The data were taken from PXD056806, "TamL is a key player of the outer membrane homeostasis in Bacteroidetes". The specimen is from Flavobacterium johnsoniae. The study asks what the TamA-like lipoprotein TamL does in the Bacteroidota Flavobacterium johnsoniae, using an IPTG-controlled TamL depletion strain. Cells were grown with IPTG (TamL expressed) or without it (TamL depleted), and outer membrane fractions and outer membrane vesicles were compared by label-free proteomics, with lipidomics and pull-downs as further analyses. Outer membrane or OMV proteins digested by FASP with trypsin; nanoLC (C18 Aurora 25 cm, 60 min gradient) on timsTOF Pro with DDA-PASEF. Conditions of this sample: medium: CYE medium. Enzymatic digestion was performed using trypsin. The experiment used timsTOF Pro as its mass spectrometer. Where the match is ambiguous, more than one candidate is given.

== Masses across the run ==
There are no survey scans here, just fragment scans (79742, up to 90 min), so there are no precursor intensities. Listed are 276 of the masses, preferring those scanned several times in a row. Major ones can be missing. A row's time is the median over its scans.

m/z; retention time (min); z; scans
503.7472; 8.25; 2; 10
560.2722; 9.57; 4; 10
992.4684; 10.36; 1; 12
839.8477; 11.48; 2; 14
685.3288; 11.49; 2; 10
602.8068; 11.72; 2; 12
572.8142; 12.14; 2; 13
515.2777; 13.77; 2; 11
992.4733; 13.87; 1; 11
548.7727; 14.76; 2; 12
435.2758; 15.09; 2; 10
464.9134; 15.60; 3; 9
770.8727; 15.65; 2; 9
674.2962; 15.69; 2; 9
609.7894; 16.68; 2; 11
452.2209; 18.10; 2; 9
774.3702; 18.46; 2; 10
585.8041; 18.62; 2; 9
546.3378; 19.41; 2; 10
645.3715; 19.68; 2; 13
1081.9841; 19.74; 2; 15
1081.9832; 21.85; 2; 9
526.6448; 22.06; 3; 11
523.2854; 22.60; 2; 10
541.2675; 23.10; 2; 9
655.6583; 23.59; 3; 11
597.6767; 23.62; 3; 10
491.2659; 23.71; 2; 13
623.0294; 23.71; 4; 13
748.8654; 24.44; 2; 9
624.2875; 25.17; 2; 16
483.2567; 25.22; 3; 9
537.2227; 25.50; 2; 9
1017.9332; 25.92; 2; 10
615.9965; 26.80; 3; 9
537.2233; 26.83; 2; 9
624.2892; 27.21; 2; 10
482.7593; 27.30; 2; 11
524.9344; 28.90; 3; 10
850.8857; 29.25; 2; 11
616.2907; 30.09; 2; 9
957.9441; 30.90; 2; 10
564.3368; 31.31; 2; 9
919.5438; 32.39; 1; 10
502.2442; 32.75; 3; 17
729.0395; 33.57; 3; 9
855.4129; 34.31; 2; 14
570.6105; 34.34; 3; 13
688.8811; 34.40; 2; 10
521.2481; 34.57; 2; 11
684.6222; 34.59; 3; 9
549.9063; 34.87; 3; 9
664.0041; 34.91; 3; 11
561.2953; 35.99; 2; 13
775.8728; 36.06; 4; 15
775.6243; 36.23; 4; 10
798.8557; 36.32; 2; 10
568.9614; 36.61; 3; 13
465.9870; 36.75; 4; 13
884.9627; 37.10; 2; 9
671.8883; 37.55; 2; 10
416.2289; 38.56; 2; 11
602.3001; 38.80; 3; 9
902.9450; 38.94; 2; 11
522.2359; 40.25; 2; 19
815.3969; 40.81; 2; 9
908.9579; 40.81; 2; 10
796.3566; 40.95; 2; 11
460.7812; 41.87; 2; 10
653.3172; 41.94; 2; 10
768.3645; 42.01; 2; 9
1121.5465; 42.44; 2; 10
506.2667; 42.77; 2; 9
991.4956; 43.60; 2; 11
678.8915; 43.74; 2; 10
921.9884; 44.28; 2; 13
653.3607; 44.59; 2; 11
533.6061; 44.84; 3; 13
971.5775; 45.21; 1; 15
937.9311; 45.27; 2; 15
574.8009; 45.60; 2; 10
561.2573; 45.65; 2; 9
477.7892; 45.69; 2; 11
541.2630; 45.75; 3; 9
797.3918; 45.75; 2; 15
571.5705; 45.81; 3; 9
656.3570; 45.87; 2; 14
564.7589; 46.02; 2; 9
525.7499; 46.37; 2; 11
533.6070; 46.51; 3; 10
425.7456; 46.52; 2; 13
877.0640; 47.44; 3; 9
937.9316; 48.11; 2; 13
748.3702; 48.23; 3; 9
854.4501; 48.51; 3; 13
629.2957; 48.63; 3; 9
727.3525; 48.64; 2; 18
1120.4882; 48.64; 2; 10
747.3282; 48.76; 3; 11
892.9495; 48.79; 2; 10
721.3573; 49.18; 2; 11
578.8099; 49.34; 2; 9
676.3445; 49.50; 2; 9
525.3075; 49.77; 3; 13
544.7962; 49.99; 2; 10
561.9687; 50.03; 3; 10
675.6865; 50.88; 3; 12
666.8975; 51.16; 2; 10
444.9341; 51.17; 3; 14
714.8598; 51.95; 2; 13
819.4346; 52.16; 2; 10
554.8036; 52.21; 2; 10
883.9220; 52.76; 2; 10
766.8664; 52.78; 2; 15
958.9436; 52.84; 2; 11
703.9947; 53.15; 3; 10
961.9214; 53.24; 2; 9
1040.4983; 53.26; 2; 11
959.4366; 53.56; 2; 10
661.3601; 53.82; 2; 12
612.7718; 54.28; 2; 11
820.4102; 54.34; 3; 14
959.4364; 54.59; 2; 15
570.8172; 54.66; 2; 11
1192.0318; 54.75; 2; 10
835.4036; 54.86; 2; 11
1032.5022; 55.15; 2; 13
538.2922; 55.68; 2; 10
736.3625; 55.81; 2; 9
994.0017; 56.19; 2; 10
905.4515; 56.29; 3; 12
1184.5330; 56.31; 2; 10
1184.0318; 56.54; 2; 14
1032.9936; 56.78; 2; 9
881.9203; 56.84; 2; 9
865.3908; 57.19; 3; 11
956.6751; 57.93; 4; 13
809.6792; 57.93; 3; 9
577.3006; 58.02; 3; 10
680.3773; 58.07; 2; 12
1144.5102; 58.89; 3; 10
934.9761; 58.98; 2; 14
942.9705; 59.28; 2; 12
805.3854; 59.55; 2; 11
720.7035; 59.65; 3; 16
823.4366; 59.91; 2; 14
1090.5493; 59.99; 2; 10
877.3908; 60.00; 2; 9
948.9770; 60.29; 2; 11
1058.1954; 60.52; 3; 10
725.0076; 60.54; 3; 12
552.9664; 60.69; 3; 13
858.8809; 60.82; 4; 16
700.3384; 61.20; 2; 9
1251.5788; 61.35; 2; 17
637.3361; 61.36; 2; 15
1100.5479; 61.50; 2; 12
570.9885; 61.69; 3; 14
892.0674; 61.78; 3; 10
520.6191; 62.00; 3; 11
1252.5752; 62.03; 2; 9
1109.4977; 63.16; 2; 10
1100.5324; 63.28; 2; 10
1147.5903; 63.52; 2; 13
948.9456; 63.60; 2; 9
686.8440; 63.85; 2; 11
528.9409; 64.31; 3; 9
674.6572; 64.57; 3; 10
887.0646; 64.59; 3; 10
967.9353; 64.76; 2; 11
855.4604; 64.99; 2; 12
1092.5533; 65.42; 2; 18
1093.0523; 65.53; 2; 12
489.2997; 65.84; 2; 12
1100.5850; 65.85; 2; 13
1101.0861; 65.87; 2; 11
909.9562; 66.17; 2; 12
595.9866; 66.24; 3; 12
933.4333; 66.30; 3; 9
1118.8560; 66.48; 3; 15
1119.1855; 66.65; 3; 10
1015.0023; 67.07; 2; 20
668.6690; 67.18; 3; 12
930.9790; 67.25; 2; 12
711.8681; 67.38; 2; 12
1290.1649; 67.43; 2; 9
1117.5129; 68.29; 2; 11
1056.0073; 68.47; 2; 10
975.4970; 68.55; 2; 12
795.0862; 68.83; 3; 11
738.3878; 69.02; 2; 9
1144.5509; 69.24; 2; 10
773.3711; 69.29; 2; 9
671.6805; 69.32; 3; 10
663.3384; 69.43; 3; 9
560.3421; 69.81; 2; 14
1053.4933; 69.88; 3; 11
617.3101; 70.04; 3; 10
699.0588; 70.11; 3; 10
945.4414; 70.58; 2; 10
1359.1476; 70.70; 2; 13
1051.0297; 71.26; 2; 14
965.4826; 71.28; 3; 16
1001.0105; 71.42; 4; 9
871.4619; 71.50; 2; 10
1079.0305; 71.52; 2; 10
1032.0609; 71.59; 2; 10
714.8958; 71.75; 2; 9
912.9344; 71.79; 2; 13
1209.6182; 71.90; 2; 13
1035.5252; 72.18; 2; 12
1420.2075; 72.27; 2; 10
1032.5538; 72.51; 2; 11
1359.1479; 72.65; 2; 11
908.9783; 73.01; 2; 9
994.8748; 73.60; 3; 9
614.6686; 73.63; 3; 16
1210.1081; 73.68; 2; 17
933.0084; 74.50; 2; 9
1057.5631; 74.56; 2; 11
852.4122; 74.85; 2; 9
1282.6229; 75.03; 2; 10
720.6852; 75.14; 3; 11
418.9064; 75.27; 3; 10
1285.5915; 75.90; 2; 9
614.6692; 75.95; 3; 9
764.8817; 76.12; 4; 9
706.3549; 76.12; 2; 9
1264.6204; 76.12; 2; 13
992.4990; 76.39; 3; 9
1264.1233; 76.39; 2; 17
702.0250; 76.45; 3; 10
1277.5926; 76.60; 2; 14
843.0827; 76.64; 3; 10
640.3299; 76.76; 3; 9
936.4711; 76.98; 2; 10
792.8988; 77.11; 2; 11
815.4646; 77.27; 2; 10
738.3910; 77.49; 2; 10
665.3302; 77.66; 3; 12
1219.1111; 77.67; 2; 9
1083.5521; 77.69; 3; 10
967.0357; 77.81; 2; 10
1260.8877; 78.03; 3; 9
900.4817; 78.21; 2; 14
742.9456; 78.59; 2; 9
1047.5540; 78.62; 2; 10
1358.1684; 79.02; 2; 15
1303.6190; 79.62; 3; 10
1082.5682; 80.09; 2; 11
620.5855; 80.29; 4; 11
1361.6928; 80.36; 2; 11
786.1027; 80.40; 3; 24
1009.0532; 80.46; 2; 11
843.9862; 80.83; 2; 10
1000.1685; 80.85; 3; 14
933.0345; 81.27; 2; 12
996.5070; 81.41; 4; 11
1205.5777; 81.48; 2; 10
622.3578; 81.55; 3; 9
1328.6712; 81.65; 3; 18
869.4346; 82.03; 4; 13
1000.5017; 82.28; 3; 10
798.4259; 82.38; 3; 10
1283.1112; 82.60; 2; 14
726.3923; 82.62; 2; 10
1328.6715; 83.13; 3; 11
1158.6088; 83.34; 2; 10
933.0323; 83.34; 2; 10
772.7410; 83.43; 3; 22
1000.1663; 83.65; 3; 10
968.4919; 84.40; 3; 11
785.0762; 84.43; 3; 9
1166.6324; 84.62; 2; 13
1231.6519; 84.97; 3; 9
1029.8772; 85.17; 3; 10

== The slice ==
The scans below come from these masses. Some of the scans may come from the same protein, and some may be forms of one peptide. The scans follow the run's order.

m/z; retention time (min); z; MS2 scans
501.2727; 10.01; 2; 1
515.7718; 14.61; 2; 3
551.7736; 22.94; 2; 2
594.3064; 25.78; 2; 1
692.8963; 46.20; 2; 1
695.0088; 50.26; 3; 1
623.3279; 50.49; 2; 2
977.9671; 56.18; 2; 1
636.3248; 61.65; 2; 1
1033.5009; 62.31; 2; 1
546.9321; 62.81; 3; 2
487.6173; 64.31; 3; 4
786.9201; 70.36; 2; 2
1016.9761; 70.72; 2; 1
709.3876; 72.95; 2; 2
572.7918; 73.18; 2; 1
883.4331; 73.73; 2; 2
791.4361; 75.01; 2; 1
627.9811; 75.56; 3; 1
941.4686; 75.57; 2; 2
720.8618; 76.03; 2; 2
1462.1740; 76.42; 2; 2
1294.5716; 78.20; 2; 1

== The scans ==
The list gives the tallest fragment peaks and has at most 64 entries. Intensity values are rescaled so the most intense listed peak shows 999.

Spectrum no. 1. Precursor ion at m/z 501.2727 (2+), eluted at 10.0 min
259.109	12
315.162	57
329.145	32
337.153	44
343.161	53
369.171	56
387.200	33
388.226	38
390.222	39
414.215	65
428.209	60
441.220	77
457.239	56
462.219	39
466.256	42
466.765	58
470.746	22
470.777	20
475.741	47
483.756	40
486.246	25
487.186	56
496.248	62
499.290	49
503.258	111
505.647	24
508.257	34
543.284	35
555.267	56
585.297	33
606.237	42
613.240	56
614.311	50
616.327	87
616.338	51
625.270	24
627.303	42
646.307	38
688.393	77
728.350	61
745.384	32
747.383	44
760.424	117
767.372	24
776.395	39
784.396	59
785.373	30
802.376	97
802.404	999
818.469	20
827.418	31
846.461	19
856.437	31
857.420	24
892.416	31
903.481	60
Peak labels: 329.145 = DVN internal; 369.171 = b4-17; 388.226 = y3; 414.215 = b8^2; 457.239 = y8-17^2; 499.290 = b5; 503.258 = y4; 614.311 = b6; 616.338 = y5; 728.350 = y6-17; 745.384 = y6; 784.396 = y7-18; 785.373 = y7-17; 802.404 = y7; 827.418 = b8
Candidate sequences: {"AKGELDVNR": "secure"}

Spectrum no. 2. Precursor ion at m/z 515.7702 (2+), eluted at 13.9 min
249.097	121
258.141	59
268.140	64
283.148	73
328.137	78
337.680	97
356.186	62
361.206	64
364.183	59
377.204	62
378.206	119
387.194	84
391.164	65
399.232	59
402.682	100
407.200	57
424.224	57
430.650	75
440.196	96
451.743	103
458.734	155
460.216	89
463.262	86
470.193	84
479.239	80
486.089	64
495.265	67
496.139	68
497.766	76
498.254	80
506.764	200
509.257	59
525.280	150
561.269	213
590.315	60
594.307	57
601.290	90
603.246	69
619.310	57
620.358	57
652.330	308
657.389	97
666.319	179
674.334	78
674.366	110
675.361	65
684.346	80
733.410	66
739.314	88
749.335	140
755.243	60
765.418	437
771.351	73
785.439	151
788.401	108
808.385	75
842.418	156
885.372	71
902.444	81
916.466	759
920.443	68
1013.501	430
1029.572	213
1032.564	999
Peak labels: 249.097 = b2-17; 258.141 = y2-18; 377.204 = y3; 451.743 = y7^2; 506.764 = precursor-18^2; 509.257 = b4-17; 652.330 = y5; 765.418 = y6
Candidate sequences: {"QHLFQTEK": "probable"}

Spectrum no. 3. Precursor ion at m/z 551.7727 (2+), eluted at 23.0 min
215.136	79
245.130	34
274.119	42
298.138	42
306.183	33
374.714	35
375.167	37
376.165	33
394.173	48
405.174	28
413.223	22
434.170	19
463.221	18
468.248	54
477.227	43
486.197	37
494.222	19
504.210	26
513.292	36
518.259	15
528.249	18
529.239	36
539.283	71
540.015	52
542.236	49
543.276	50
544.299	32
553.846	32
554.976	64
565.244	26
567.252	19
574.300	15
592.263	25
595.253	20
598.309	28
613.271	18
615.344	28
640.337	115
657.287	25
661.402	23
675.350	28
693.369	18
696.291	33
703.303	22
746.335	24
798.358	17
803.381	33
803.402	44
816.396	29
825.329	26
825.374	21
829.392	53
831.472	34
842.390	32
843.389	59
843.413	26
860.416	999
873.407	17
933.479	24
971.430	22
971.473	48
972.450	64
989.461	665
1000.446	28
Peak labels: 215.136 = a2; 463.221 = b4; 468.248 = y4; 539.283 = y5; 640.337 = y6; 798.358 = b7; 803.402 = y7; 843.389 = y8-17; 860.416 = y8; 972.450 = y9-17; 989.461 = y9
Candidate sequences: {"IEGYTAYGTK": "secure"}

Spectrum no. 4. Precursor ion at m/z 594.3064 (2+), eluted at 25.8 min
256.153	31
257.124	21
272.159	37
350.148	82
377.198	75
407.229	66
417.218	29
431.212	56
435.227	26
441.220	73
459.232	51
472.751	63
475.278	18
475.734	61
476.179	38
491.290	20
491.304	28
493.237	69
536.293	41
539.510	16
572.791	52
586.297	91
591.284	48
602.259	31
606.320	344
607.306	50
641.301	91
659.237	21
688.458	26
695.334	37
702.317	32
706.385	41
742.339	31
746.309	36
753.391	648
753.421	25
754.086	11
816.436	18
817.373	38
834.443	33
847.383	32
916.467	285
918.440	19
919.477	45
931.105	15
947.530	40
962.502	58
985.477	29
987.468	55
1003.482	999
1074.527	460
Peak labels: nothing assigned
Candidate sequences: no peptide assigned

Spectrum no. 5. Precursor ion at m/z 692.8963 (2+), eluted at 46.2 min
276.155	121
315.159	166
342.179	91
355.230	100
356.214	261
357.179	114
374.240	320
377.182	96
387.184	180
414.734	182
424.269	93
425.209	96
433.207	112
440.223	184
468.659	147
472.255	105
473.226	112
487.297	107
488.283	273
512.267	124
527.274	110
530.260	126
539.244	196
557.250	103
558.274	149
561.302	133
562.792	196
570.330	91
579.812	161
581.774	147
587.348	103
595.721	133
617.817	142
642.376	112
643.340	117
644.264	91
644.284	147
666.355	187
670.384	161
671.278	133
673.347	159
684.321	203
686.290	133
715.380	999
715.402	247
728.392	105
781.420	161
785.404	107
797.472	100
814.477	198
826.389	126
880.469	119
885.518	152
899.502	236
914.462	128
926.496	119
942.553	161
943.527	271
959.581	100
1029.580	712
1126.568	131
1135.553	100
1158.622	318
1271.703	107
Peak labels: 342.179 = QVN internal; 356.214 = b3; 374.240 = y3; 488.283 = y4; 570.330 = y5-17; 579.812 = y11^2; 587.348 = y5; 670.384 = b7; 715.402 = y6; 781.420 = b8-17; 814.477 = y7; 880.469 = b9-17; 885.518 = y8; 942.553 = y9; 1029.580 = y10; 1158.622 = y11; 1271.703 = y12
Candidate sequences: {"LIESGAVQVNNLK": "secure"}

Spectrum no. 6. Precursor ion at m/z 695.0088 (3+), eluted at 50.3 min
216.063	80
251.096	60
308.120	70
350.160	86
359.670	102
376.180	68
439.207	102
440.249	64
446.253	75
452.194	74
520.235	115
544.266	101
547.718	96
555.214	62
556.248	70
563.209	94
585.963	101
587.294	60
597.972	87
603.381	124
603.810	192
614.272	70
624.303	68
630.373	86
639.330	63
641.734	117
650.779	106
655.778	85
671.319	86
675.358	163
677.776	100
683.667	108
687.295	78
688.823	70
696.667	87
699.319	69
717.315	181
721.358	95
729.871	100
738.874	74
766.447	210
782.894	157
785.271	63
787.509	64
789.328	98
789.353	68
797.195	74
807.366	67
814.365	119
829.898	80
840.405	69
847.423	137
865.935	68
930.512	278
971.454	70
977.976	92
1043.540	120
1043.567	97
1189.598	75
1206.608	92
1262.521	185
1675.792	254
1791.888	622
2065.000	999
Peak labels: 520.235 = b4; 555.214 = NYYN internal; 603.381 = y5; 603.810 = y9^2; 639.330 = y10^2; 717.315 = b6-18; 729.871 = y12-18^2; 738.874 = y12^2; 766.447 = y6; 977.976 = y16^2; 1043.540 = y8; 1189.598 = y9-17; 1206.608 = y9; 1675.792 = y14-17; 1791.888 = y15
Candidate sequences: {"QYVESQAAYNYYNTLKK": "secure"}

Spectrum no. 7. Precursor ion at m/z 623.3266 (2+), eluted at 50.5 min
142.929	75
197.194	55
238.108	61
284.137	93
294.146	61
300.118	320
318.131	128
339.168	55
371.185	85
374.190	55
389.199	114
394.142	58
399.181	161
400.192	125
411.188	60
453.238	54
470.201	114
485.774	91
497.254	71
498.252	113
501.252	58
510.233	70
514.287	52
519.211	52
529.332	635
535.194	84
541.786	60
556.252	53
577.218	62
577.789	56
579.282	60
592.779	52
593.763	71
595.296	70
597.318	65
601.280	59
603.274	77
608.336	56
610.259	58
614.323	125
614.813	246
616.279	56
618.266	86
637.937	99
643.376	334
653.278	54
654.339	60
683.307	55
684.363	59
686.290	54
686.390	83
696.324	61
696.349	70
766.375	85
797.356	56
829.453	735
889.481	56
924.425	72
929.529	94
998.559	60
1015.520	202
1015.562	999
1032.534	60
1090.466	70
Peak labels: 300.118 = b3-18; 318.131 = b3; 399.181 = b4-18; 529.332 = y5; 603.274 = b5; 614.323 = precursor-18^2; 614.813 = precursor-17^2; 643.376 = y6; 829.453 = y7; 1015.562 = y9
Candidate sequences: {"TESVWNPVVSK": "secure"}

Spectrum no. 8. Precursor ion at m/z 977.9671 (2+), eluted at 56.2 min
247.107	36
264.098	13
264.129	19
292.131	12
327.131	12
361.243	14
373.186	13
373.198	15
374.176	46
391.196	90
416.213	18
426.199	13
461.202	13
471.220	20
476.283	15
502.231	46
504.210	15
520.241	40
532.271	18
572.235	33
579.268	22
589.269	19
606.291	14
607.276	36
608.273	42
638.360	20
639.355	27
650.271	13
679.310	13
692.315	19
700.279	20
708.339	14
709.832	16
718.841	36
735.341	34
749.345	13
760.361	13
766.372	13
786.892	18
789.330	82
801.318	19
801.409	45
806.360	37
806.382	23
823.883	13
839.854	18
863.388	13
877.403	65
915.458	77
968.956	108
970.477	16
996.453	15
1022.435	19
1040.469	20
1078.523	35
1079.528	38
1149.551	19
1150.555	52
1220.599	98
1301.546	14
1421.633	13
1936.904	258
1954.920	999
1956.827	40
Compared with scan 6, the neutral mass is about 128.08 Da lighter. The peaks in common include scan 6's b4. Moved by the same mass: that scan's y6 to 638.360 (y5 here), y8 to 915.458 (y7 here), y9 to 1078.523 (y8 here).
Peak labels: 292.131 = b2; 361.243 = y3; 373.186 = b3-18; 374.176 = b3-17; 391.196 = b3; 502.231 = b4-18; 520.241 = b4; 589.269 = b5-18; 607.276 = b5; 638.360 = y5; 709.832 = y12-17^2; 735.341 = b6; 789.330 = b7-17; 801.409 = y6; 806.360 = b7; 823.883 = y14-17^2; 877.403 = b8; 915.458 = y7; 968.956 = precursor-18^2; 1040.469 = b9; 1078.523 = y8; 1079.528 = y8 iso1; 1149.551 = y9; 1220.599 = y10; 1954.920 = precursor
Candidate sequences: {"QYVESQAAYNYYNTLK": "secure"}

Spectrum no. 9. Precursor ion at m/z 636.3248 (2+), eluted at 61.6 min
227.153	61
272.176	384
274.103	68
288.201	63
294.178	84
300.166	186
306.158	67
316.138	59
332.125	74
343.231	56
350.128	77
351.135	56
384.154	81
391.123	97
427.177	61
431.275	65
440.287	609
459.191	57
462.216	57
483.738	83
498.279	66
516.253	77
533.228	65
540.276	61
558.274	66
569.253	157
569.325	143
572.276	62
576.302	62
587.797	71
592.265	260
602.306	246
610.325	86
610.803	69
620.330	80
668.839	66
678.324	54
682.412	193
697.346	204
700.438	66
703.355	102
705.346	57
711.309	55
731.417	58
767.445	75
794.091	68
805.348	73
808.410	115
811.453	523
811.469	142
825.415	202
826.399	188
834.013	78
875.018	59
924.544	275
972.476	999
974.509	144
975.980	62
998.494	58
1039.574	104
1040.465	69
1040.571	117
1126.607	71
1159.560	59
Peak labels: 272.176 = a2; 294.178 = y2; 300.166 = b2; 558.274 = b4-17; 610.325 = y5; 697.346 = y6; 825.415 = y7; 972.476 = y8
Candidate sequences: {"IWFQSNTTFK": "secure"}

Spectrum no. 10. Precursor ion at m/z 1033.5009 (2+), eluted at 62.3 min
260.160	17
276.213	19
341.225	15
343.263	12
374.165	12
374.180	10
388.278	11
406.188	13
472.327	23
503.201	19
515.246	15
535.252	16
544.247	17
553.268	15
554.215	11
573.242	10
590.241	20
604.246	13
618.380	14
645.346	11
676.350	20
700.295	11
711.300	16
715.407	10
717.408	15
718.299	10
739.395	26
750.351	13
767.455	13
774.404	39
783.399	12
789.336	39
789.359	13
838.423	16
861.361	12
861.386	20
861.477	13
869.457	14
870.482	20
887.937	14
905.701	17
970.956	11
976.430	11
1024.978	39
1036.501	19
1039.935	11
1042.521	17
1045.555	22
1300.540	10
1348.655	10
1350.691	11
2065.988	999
Peak labels: 374.165 = b3; 590.241 = b5; 700.295 = b6-18; 718.299 = b6; 789.336 = b7; 887.937 = y15-17^2; 1024.978 = precursor-17^2; 1300.540 = b11
Candidate sequences: {"[Gln->pyro-Glu]-QYVESQAAYNYYNTLKK": "probable"}

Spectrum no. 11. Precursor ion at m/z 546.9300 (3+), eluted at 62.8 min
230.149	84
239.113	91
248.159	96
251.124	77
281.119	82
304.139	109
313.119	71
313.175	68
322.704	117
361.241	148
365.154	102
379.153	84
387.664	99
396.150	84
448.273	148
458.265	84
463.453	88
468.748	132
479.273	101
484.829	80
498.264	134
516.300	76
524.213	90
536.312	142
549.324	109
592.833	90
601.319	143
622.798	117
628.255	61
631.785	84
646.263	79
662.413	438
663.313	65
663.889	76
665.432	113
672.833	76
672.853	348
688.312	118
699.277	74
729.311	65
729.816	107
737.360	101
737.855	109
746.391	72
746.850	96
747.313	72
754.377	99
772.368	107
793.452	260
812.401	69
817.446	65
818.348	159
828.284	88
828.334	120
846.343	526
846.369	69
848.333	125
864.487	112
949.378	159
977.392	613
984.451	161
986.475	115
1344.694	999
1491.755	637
Peak labels: 230.149 = y2-18; 248.159 = y2; 251.124 = a2; 322.704 = y6-18^2; 361.241 = y3; 379.153 = b6-18^2; 396.150 = EHE internal; 448.273 = y4; 549.324 = y5; 662.413 = y6; 737.360 = y13-18^2; 737.855 = y13-17^2; 746.850 = b13^2; 793.452 = y7; 818.348 = a7; 828.334 = b7-18; 846.343 = b7; 864.487 = y8; 977.392 = b8
Candidate sequences: {"FMEHETAMLTSLTK": "probable"}

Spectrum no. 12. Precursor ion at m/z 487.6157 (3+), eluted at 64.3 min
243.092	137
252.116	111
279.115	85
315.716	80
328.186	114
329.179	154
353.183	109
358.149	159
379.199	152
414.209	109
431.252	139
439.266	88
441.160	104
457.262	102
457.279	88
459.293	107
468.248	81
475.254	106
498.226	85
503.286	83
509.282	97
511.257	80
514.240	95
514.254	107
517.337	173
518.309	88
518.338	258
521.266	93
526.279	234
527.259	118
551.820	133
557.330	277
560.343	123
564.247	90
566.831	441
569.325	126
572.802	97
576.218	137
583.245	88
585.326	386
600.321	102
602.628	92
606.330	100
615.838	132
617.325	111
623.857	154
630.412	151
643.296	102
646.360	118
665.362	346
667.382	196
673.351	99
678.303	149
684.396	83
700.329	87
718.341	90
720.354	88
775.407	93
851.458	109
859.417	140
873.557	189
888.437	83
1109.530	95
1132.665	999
Peak labels: 315.716 = y5^2; 329.179 = b3; 517.337 = y4; 518.309 = y8^2; 566.831 = y9^2; 623.857 = y10^2; 630.412 = y5; 700.329 = b6-18; 718.341 = b6; 1132.665 = y9
Candidate sequences: {"ITNPYELIELKK": "secure"}

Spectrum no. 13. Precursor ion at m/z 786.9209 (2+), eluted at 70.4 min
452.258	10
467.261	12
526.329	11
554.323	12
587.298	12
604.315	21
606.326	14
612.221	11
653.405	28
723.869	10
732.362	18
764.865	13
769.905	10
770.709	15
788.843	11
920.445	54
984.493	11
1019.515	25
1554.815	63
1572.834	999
Peak labels: 554.323 = b5; 653.405 = b6; 920.445 = y7; 1019.515 = y8; 1572.834 = precursor
Candidate sequences: {"KSPQIVMC[Carbamidomethyl]MPLLR": "uncertain"}

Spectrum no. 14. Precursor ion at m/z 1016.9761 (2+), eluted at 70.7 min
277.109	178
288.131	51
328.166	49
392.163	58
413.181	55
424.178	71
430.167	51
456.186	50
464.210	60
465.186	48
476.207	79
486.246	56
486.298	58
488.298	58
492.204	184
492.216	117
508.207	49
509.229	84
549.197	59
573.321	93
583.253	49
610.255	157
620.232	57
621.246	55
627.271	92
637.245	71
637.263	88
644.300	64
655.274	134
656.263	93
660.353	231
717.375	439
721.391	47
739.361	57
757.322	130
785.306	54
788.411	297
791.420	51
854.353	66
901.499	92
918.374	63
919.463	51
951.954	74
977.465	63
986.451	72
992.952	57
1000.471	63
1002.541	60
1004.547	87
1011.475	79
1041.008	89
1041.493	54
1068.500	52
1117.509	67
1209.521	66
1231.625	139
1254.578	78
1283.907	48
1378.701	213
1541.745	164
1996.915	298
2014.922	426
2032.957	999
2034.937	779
Peak labels: 464.210 = a4; 486.298 = y4; 492.204 = b4; 573.321 = y5; 637.263 = b5-18; 655.274 = b5; 660.353 = y6; 717.375 = y7; 785.306 = b6-17; 788.411 = y8; 901.499 = y9; 1002.541 = y10; 1231.625 = y12; 1378.701 = y13; 1541.745 = y14
Candidate sequences: {"EFNTYFDNTLAGSSPIEK": "secure"}

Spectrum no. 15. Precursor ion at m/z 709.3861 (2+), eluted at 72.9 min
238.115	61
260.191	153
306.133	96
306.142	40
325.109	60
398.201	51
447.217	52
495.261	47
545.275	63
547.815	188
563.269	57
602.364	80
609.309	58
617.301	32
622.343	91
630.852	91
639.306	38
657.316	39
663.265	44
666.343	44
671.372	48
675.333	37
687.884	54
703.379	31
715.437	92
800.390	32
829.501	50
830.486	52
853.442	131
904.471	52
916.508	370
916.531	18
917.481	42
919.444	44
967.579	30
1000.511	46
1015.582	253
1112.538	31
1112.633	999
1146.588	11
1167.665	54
Peak labels: 306.142 = b3; 398.201 = PVSN internal; 547.815 = y10-18^2; 715.437 = y6; 916.508 = y8; 1015.582 = y9; 1112.633 = y10
Candidate sequences: {"SAFPVSNLNLDIK": "probable"}

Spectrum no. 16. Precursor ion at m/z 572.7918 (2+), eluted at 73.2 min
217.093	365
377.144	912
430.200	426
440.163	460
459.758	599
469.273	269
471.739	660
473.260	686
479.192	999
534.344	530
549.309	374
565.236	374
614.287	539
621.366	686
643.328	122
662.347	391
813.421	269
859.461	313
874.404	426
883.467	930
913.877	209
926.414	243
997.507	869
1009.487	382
Peak labels: 377.144 = b3; 534.344 = y4; 621.366 = y5; 883.467 = y7; 997.507 = y8
Candidate sequences: {"FNDFSVFIR": "secure"}

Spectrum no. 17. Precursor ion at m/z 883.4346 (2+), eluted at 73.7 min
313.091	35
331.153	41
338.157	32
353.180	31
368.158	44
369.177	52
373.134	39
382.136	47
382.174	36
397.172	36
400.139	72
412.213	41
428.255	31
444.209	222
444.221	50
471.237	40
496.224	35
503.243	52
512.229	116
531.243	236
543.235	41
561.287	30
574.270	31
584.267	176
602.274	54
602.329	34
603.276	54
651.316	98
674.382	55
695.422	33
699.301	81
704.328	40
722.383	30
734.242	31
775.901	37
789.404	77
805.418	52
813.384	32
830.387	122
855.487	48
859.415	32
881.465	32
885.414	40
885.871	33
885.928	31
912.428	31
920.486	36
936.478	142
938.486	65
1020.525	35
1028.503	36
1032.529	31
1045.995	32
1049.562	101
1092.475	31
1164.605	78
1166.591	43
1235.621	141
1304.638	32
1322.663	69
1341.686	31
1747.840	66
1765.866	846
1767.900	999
Peak labels: 444.209 = b5; 503.243 = a6; 531.243 = b6; 584.267 = b7-18; 602.274 = b7; 674.382 = y6; 699.301 = b8-18; 775.901 = y14^2; 789.404 = y7; 830.387 = b9; 936.478 = y8; 1032.529 = y9-17; 1049.562 = y9; 1092.475 = b11; 1164.605 = y10; 1235.621 = y11; 1304.638 = y12-18; 1322.663 = y12; 1765.866 = precursor
Candidate sequences: {"GTGDLSADIFDLNSNVK": "secure"}

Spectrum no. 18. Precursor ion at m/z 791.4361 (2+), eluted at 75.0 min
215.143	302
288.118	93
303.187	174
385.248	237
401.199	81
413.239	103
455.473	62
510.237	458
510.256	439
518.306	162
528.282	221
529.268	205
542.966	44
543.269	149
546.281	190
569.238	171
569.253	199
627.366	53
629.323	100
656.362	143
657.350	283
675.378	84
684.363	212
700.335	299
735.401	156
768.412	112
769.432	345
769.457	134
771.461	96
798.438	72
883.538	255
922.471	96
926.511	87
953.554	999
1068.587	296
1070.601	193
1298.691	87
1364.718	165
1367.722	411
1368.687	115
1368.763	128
Peak labels: 215.143 = b2; 288.118 = TAD internal; 401.199 = b4; 413.239 = IDAI internal; 543.269 = y5; 629.323 = b6; 656.362 = y6; 675.378 = y13-18^2; 684.363 = y13^2; 700.335 = b7; 769.432 = y7; 926.511 = b9; 953.554 = y9; 1068.587 = y10; 1364.718 = b13; 1367.722 = y13
Candidate sequences: {"ITADIDAIILGMHAK": "secure"}

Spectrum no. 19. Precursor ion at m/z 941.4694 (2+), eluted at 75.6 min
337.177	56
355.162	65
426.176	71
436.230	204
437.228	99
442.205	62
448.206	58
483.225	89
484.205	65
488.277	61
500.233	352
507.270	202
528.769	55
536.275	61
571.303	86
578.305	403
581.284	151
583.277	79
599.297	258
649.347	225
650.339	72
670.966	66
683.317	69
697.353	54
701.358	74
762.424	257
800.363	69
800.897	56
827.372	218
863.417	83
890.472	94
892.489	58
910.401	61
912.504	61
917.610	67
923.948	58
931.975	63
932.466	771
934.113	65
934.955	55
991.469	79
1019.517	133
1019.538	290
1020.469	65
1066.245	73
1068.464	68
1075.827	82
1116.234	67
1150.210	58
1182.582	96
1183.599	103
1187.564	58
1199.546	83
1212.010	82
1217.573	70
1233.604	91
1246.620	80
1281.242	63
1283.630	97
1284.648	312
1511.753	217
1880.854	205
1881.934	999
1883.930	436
Peak labels: 436.230 = y3; 437.228 = y8-17^2; 500.233 = b4; 507.270 = y4; 578.305 = y5; 581.284 = b5-18; 583.277 = y10-17^2; 599.297 = b5; 649.347 = y6; 683.317 = b6-17; 762.424 = y7; 863.417 = b7; 890.472 = y8; 932.466 = precursor-18^2; 1019.517 = y9; 1182.582 = y10; 1233.604 = b10; 1283.630 = y11; 1511.753 = y13; 1881.934 = precursor
Candidate sequences: {"QLEEVTYEQIAAAFNR": "secure"}

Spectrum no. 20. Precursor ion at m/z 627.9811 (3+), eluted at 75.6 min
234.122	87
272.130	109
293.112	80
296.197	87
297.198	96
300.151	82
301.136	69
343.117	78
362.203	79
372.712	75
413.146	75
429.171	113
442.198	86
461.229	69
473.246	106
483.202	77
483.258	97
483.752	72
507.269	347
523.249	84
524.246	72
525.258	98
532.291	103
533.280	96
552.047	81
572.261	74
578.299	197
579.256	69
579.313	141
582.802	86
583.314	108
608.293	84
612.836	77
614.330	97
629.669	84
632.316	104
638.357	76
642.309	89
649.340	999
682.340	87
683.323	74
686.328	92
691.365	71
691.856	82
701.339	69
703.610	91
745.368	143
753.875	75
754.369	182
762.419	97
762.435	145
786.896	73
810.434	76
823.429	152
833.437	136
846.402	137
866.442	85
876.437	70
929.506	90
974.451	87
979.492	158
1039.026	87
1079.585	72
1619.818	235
Same neutral mass as scan 19, in a different charge state and at about the same time. The peaks in common include that scan's y4, y5, y6 and y7.
Peak labels: 272.130 = y2-17; 483.202 = b4-17; 507.269 = y4; 578.299 = y5; 582.802 = y10-18^2; 632.316 = y6-17; 649.340 = y6; 682.340 = b6-18; 683.323 = b6-17; 691.856 = y12^2; 762.419 = y7; 846.402 = b7-17; 974.451 = b8-18
Candidate sequences: {"QLEEVTYEQIAAAFNR": "probable"}

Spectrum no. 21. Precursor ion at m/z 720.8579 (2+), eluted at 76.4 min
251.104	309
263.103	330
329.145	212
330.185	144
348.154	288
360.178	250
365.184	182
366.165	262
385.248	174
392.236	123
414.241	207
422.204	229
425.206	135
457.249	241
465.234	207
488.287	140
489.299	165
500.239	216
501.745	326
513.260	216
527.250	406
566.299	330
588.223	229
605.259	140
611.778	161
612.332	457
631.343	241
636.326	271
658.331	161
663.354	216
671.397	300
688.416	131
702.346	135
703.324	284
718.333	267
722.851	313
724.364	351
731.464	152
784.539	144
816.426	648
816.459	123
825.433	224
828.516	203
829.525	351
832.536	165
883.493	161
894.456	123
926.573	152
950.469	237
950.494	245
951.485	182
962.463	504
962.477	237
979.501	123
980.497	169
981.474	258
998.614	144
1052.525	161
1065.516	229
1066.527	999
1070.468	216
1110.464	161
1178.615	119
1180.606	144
Peak labels: 263.103 = b2; 588.223 = b5-17; 605.259 = b5; 636.326 = y5; 718.333 = b6; 950.494 = y8; 1065.516 = y9; 1178.615 = y10
Candidate sequences: {"FDLDNLSFNLDK": "probable"}

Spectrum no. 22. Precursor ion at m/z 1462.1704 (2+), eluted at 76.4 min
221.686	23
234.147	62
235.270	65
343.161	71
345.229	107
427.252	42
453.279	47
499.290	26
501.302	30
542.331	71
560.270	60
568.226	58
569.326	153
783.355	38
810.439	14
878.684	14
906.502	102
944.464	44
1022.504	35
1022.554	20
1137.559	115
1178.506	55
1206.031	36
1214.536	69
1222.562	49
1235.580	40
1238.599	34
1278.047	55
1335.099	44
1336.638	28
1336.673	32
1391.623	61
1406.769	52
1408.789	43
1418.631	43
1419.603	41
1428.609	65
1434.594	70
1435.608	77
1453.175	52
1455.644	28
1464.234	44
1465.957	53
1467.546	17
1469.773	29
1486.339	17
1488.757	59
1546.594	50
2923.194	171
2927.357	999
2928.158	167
Peak labels: 234.147 = y2; 569.326 = b6; 906.502 = y8; 944.464 = b9; 1222.562 = b11; 1278.047 = y22^2; 1336.673 = y12; 1453.175 = precursor-18^2
Candidate sequences: {"AALLEAPYDYDSDYTVDDPSEFVISK": "probable"}

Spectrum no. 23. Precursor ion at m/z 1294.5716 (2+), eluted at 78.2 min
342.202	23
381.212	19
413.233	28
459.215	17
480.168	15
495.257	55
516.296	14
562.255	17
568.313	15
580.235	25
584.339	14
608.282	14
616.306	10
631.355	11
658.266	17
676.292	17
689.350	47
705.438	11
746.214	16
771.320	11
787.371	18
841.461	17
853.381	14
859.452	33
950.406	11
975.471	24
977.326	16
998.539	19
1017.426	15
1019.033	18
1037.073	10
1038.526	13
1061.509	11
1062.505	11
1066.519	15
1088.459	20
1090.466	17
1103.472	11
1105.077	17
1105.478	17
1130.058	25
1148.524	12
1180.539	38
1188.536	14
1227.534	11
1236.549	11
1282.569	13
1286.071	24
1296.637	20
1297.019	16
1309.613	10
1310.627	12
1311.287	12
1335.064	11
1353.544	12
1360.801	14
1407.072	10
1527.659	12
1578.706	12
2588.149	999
Peak labels: 381.212 = y3; 413.233 = b4; 495.257 = y4; 689.350 = b6; 841.461 = b8-18; 853.381 = y7; 859.452 = b8; 950.406 = y17^2; 1061.509 = b10; 1062.505 = b10 iso1; 1088.459 = y19^2; 1103.472 = y9; 1148.524 = b11; 1180.539 = y21^2; 1286.071 = precursor-17^2; 1527.659 = y13; 2588.149 = precursor
Candidate sequences: {"LDAIFEGLDSSSSYSYDGWNSFK": "probable"}

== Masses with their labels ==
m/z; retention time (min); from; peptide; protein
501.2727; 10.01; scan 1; AKGELDVNR; AsmA protein (A0A1M5GF48)
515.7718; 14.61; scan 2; QHLFQTEK; CarboxypepD_reg-like domain-containing protein (A0A1M5TEN5)
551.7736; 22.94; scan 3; IEGYTAYGTK; CarboxypepD_reg-like domain-containing protein (A0A1M5TEN5)
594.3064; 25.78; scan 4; unknown; -
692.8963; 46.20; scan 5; LIESGAVQVNNLK; Tyrosine--tRNA ligase (A5FEG7)
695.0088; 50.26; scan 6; QYVESQAAYNYYNTLKK; Hypothetical lipoprotein (A5FJZ6)
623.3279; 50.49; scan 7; TESVWNPVVSK; Lycopene beta and epsilon cyclase (A5FLG7)
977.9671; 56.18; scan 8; QYVESQAAYNYYNTLK; Hypothetical lipoprotein (A5FJZ6)
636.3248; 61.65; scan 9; IWFQSNTTFK; CarboxypepD_reg-like domain-containing protein (A0A1M5TEN5)
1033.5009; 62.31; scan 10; [Gln->pyro-Glu]-QYVESQAAYNYYNTLKK; Hypothetical lipoprotein (A5FJZ6)
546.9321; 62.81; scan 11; FMEHETAMLTSLTK; LemA protein (A0A1M5H6I2)
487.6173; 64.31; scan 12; ITNPYELIELKK; Tyrosine--tRNA ligase (A5FEG7)
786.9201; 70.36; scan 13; KSPQIVMC[Carbamidomethyl]MPLLR (uncertain); Tyrosine--tRNA ligase (A5FEG7), if the peptide is right
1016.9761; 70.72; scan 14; EFNTYFDNTLAGSSPIEK; Uncharacterized protein (A5FJV6)
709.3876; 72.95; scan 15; SAFPVSNLNLDIK; AsmA protein (A0A1M5GF48)
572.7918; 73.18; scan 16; FNDFSVFIR; Acyltransferase 3 domain-containing protein (A5FK91)
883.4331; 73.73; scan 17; GTGDLSADIFDLNSNVK; AsmA protein (A0A1M5N355)
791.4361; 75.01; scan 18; ITADIDAIILGMHAK; UDP-N-acetylmuramate: L-alanyl-gamma-D-glutamyl-meso-diaminopimelate ligase (A0A1M5LBA5)
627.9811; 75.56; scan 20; QLEEVTYEQIAAAFNR; UDP-N-acetylmuramate: L-alanyl-gamma-D-glutamyl-meso-diaminopimelate ligase (A0A1M5LBA5)
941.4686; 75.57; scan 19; QLEEVTYEQIAAAFNR; UDP-N-acetylmuramate: L-alanyl-gamma-D-glutamyl-meso-diaminopimelate ligase (A0A1M5LBA5)
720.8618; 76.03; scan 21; FDLDNLSFNLDK; AsmA protein (A0A1M5N355)
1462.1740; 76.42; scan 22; AALLEAPYDYDSDYTVDDPSEFVISK; Uncharacterized protein (A5FJV6)
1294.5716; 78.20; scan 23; LDAIFEGLDSSSSYSYDGWNSFK; Uncharacterized protein (A5FJV6)

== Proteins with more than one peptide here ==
- Scans 1 and 15: 2 peptides of AsmA protein (SAMN05444388_101386, A0A1M5GF48). These scans cover residues 338-350 and 512-520 of its 919 residues.
- Scans 2, 3 and 9: 3 peptides of CarboxypepD_reg-like domain-containing protein (SAMN05444388_11198, A0A1M5TEN5). These scans cover residues 182-189, 324-333 and 493-502 of its 831 residues.
- Scans 5 and 12: 2 peptides of Tyrosine--tRNA ligase (Fjoh_3386, A5FEG7). These scans cover residues 361-385 of its 400 residues. Scan 13 may belong here too.
- Scans 6, 8 and 10: 2 peptides of Hypothetical lipoprotein (Fjoh_1436, A5FJZ6). These scans cover residues 250-266 of its 397 residues.
- Scans 14, 22 and 23: 3 peptides of Uncharacterized protein (Fjoh_1486, A5FJV6). These scans cover residues 433-458 and 618-658 of its 754 residues.
- Scans 17 and 21: 2 peptides of AsmA protein (SAMN05444388_104405, A0A1M5N355). These scans cover residues 180-196 and 355-366 of its 1090 residues.
- Scans 18, 19 and 20: 2 peptides of UDP-N-acetylmuramate: L-alanyl-gamma-D-glutamyl-meso-diaminopimelate ligase (SAMN05444388_103405, A0A1M5LBA5). These scans cover residues 59-73 and 389-404 of its 451 residues.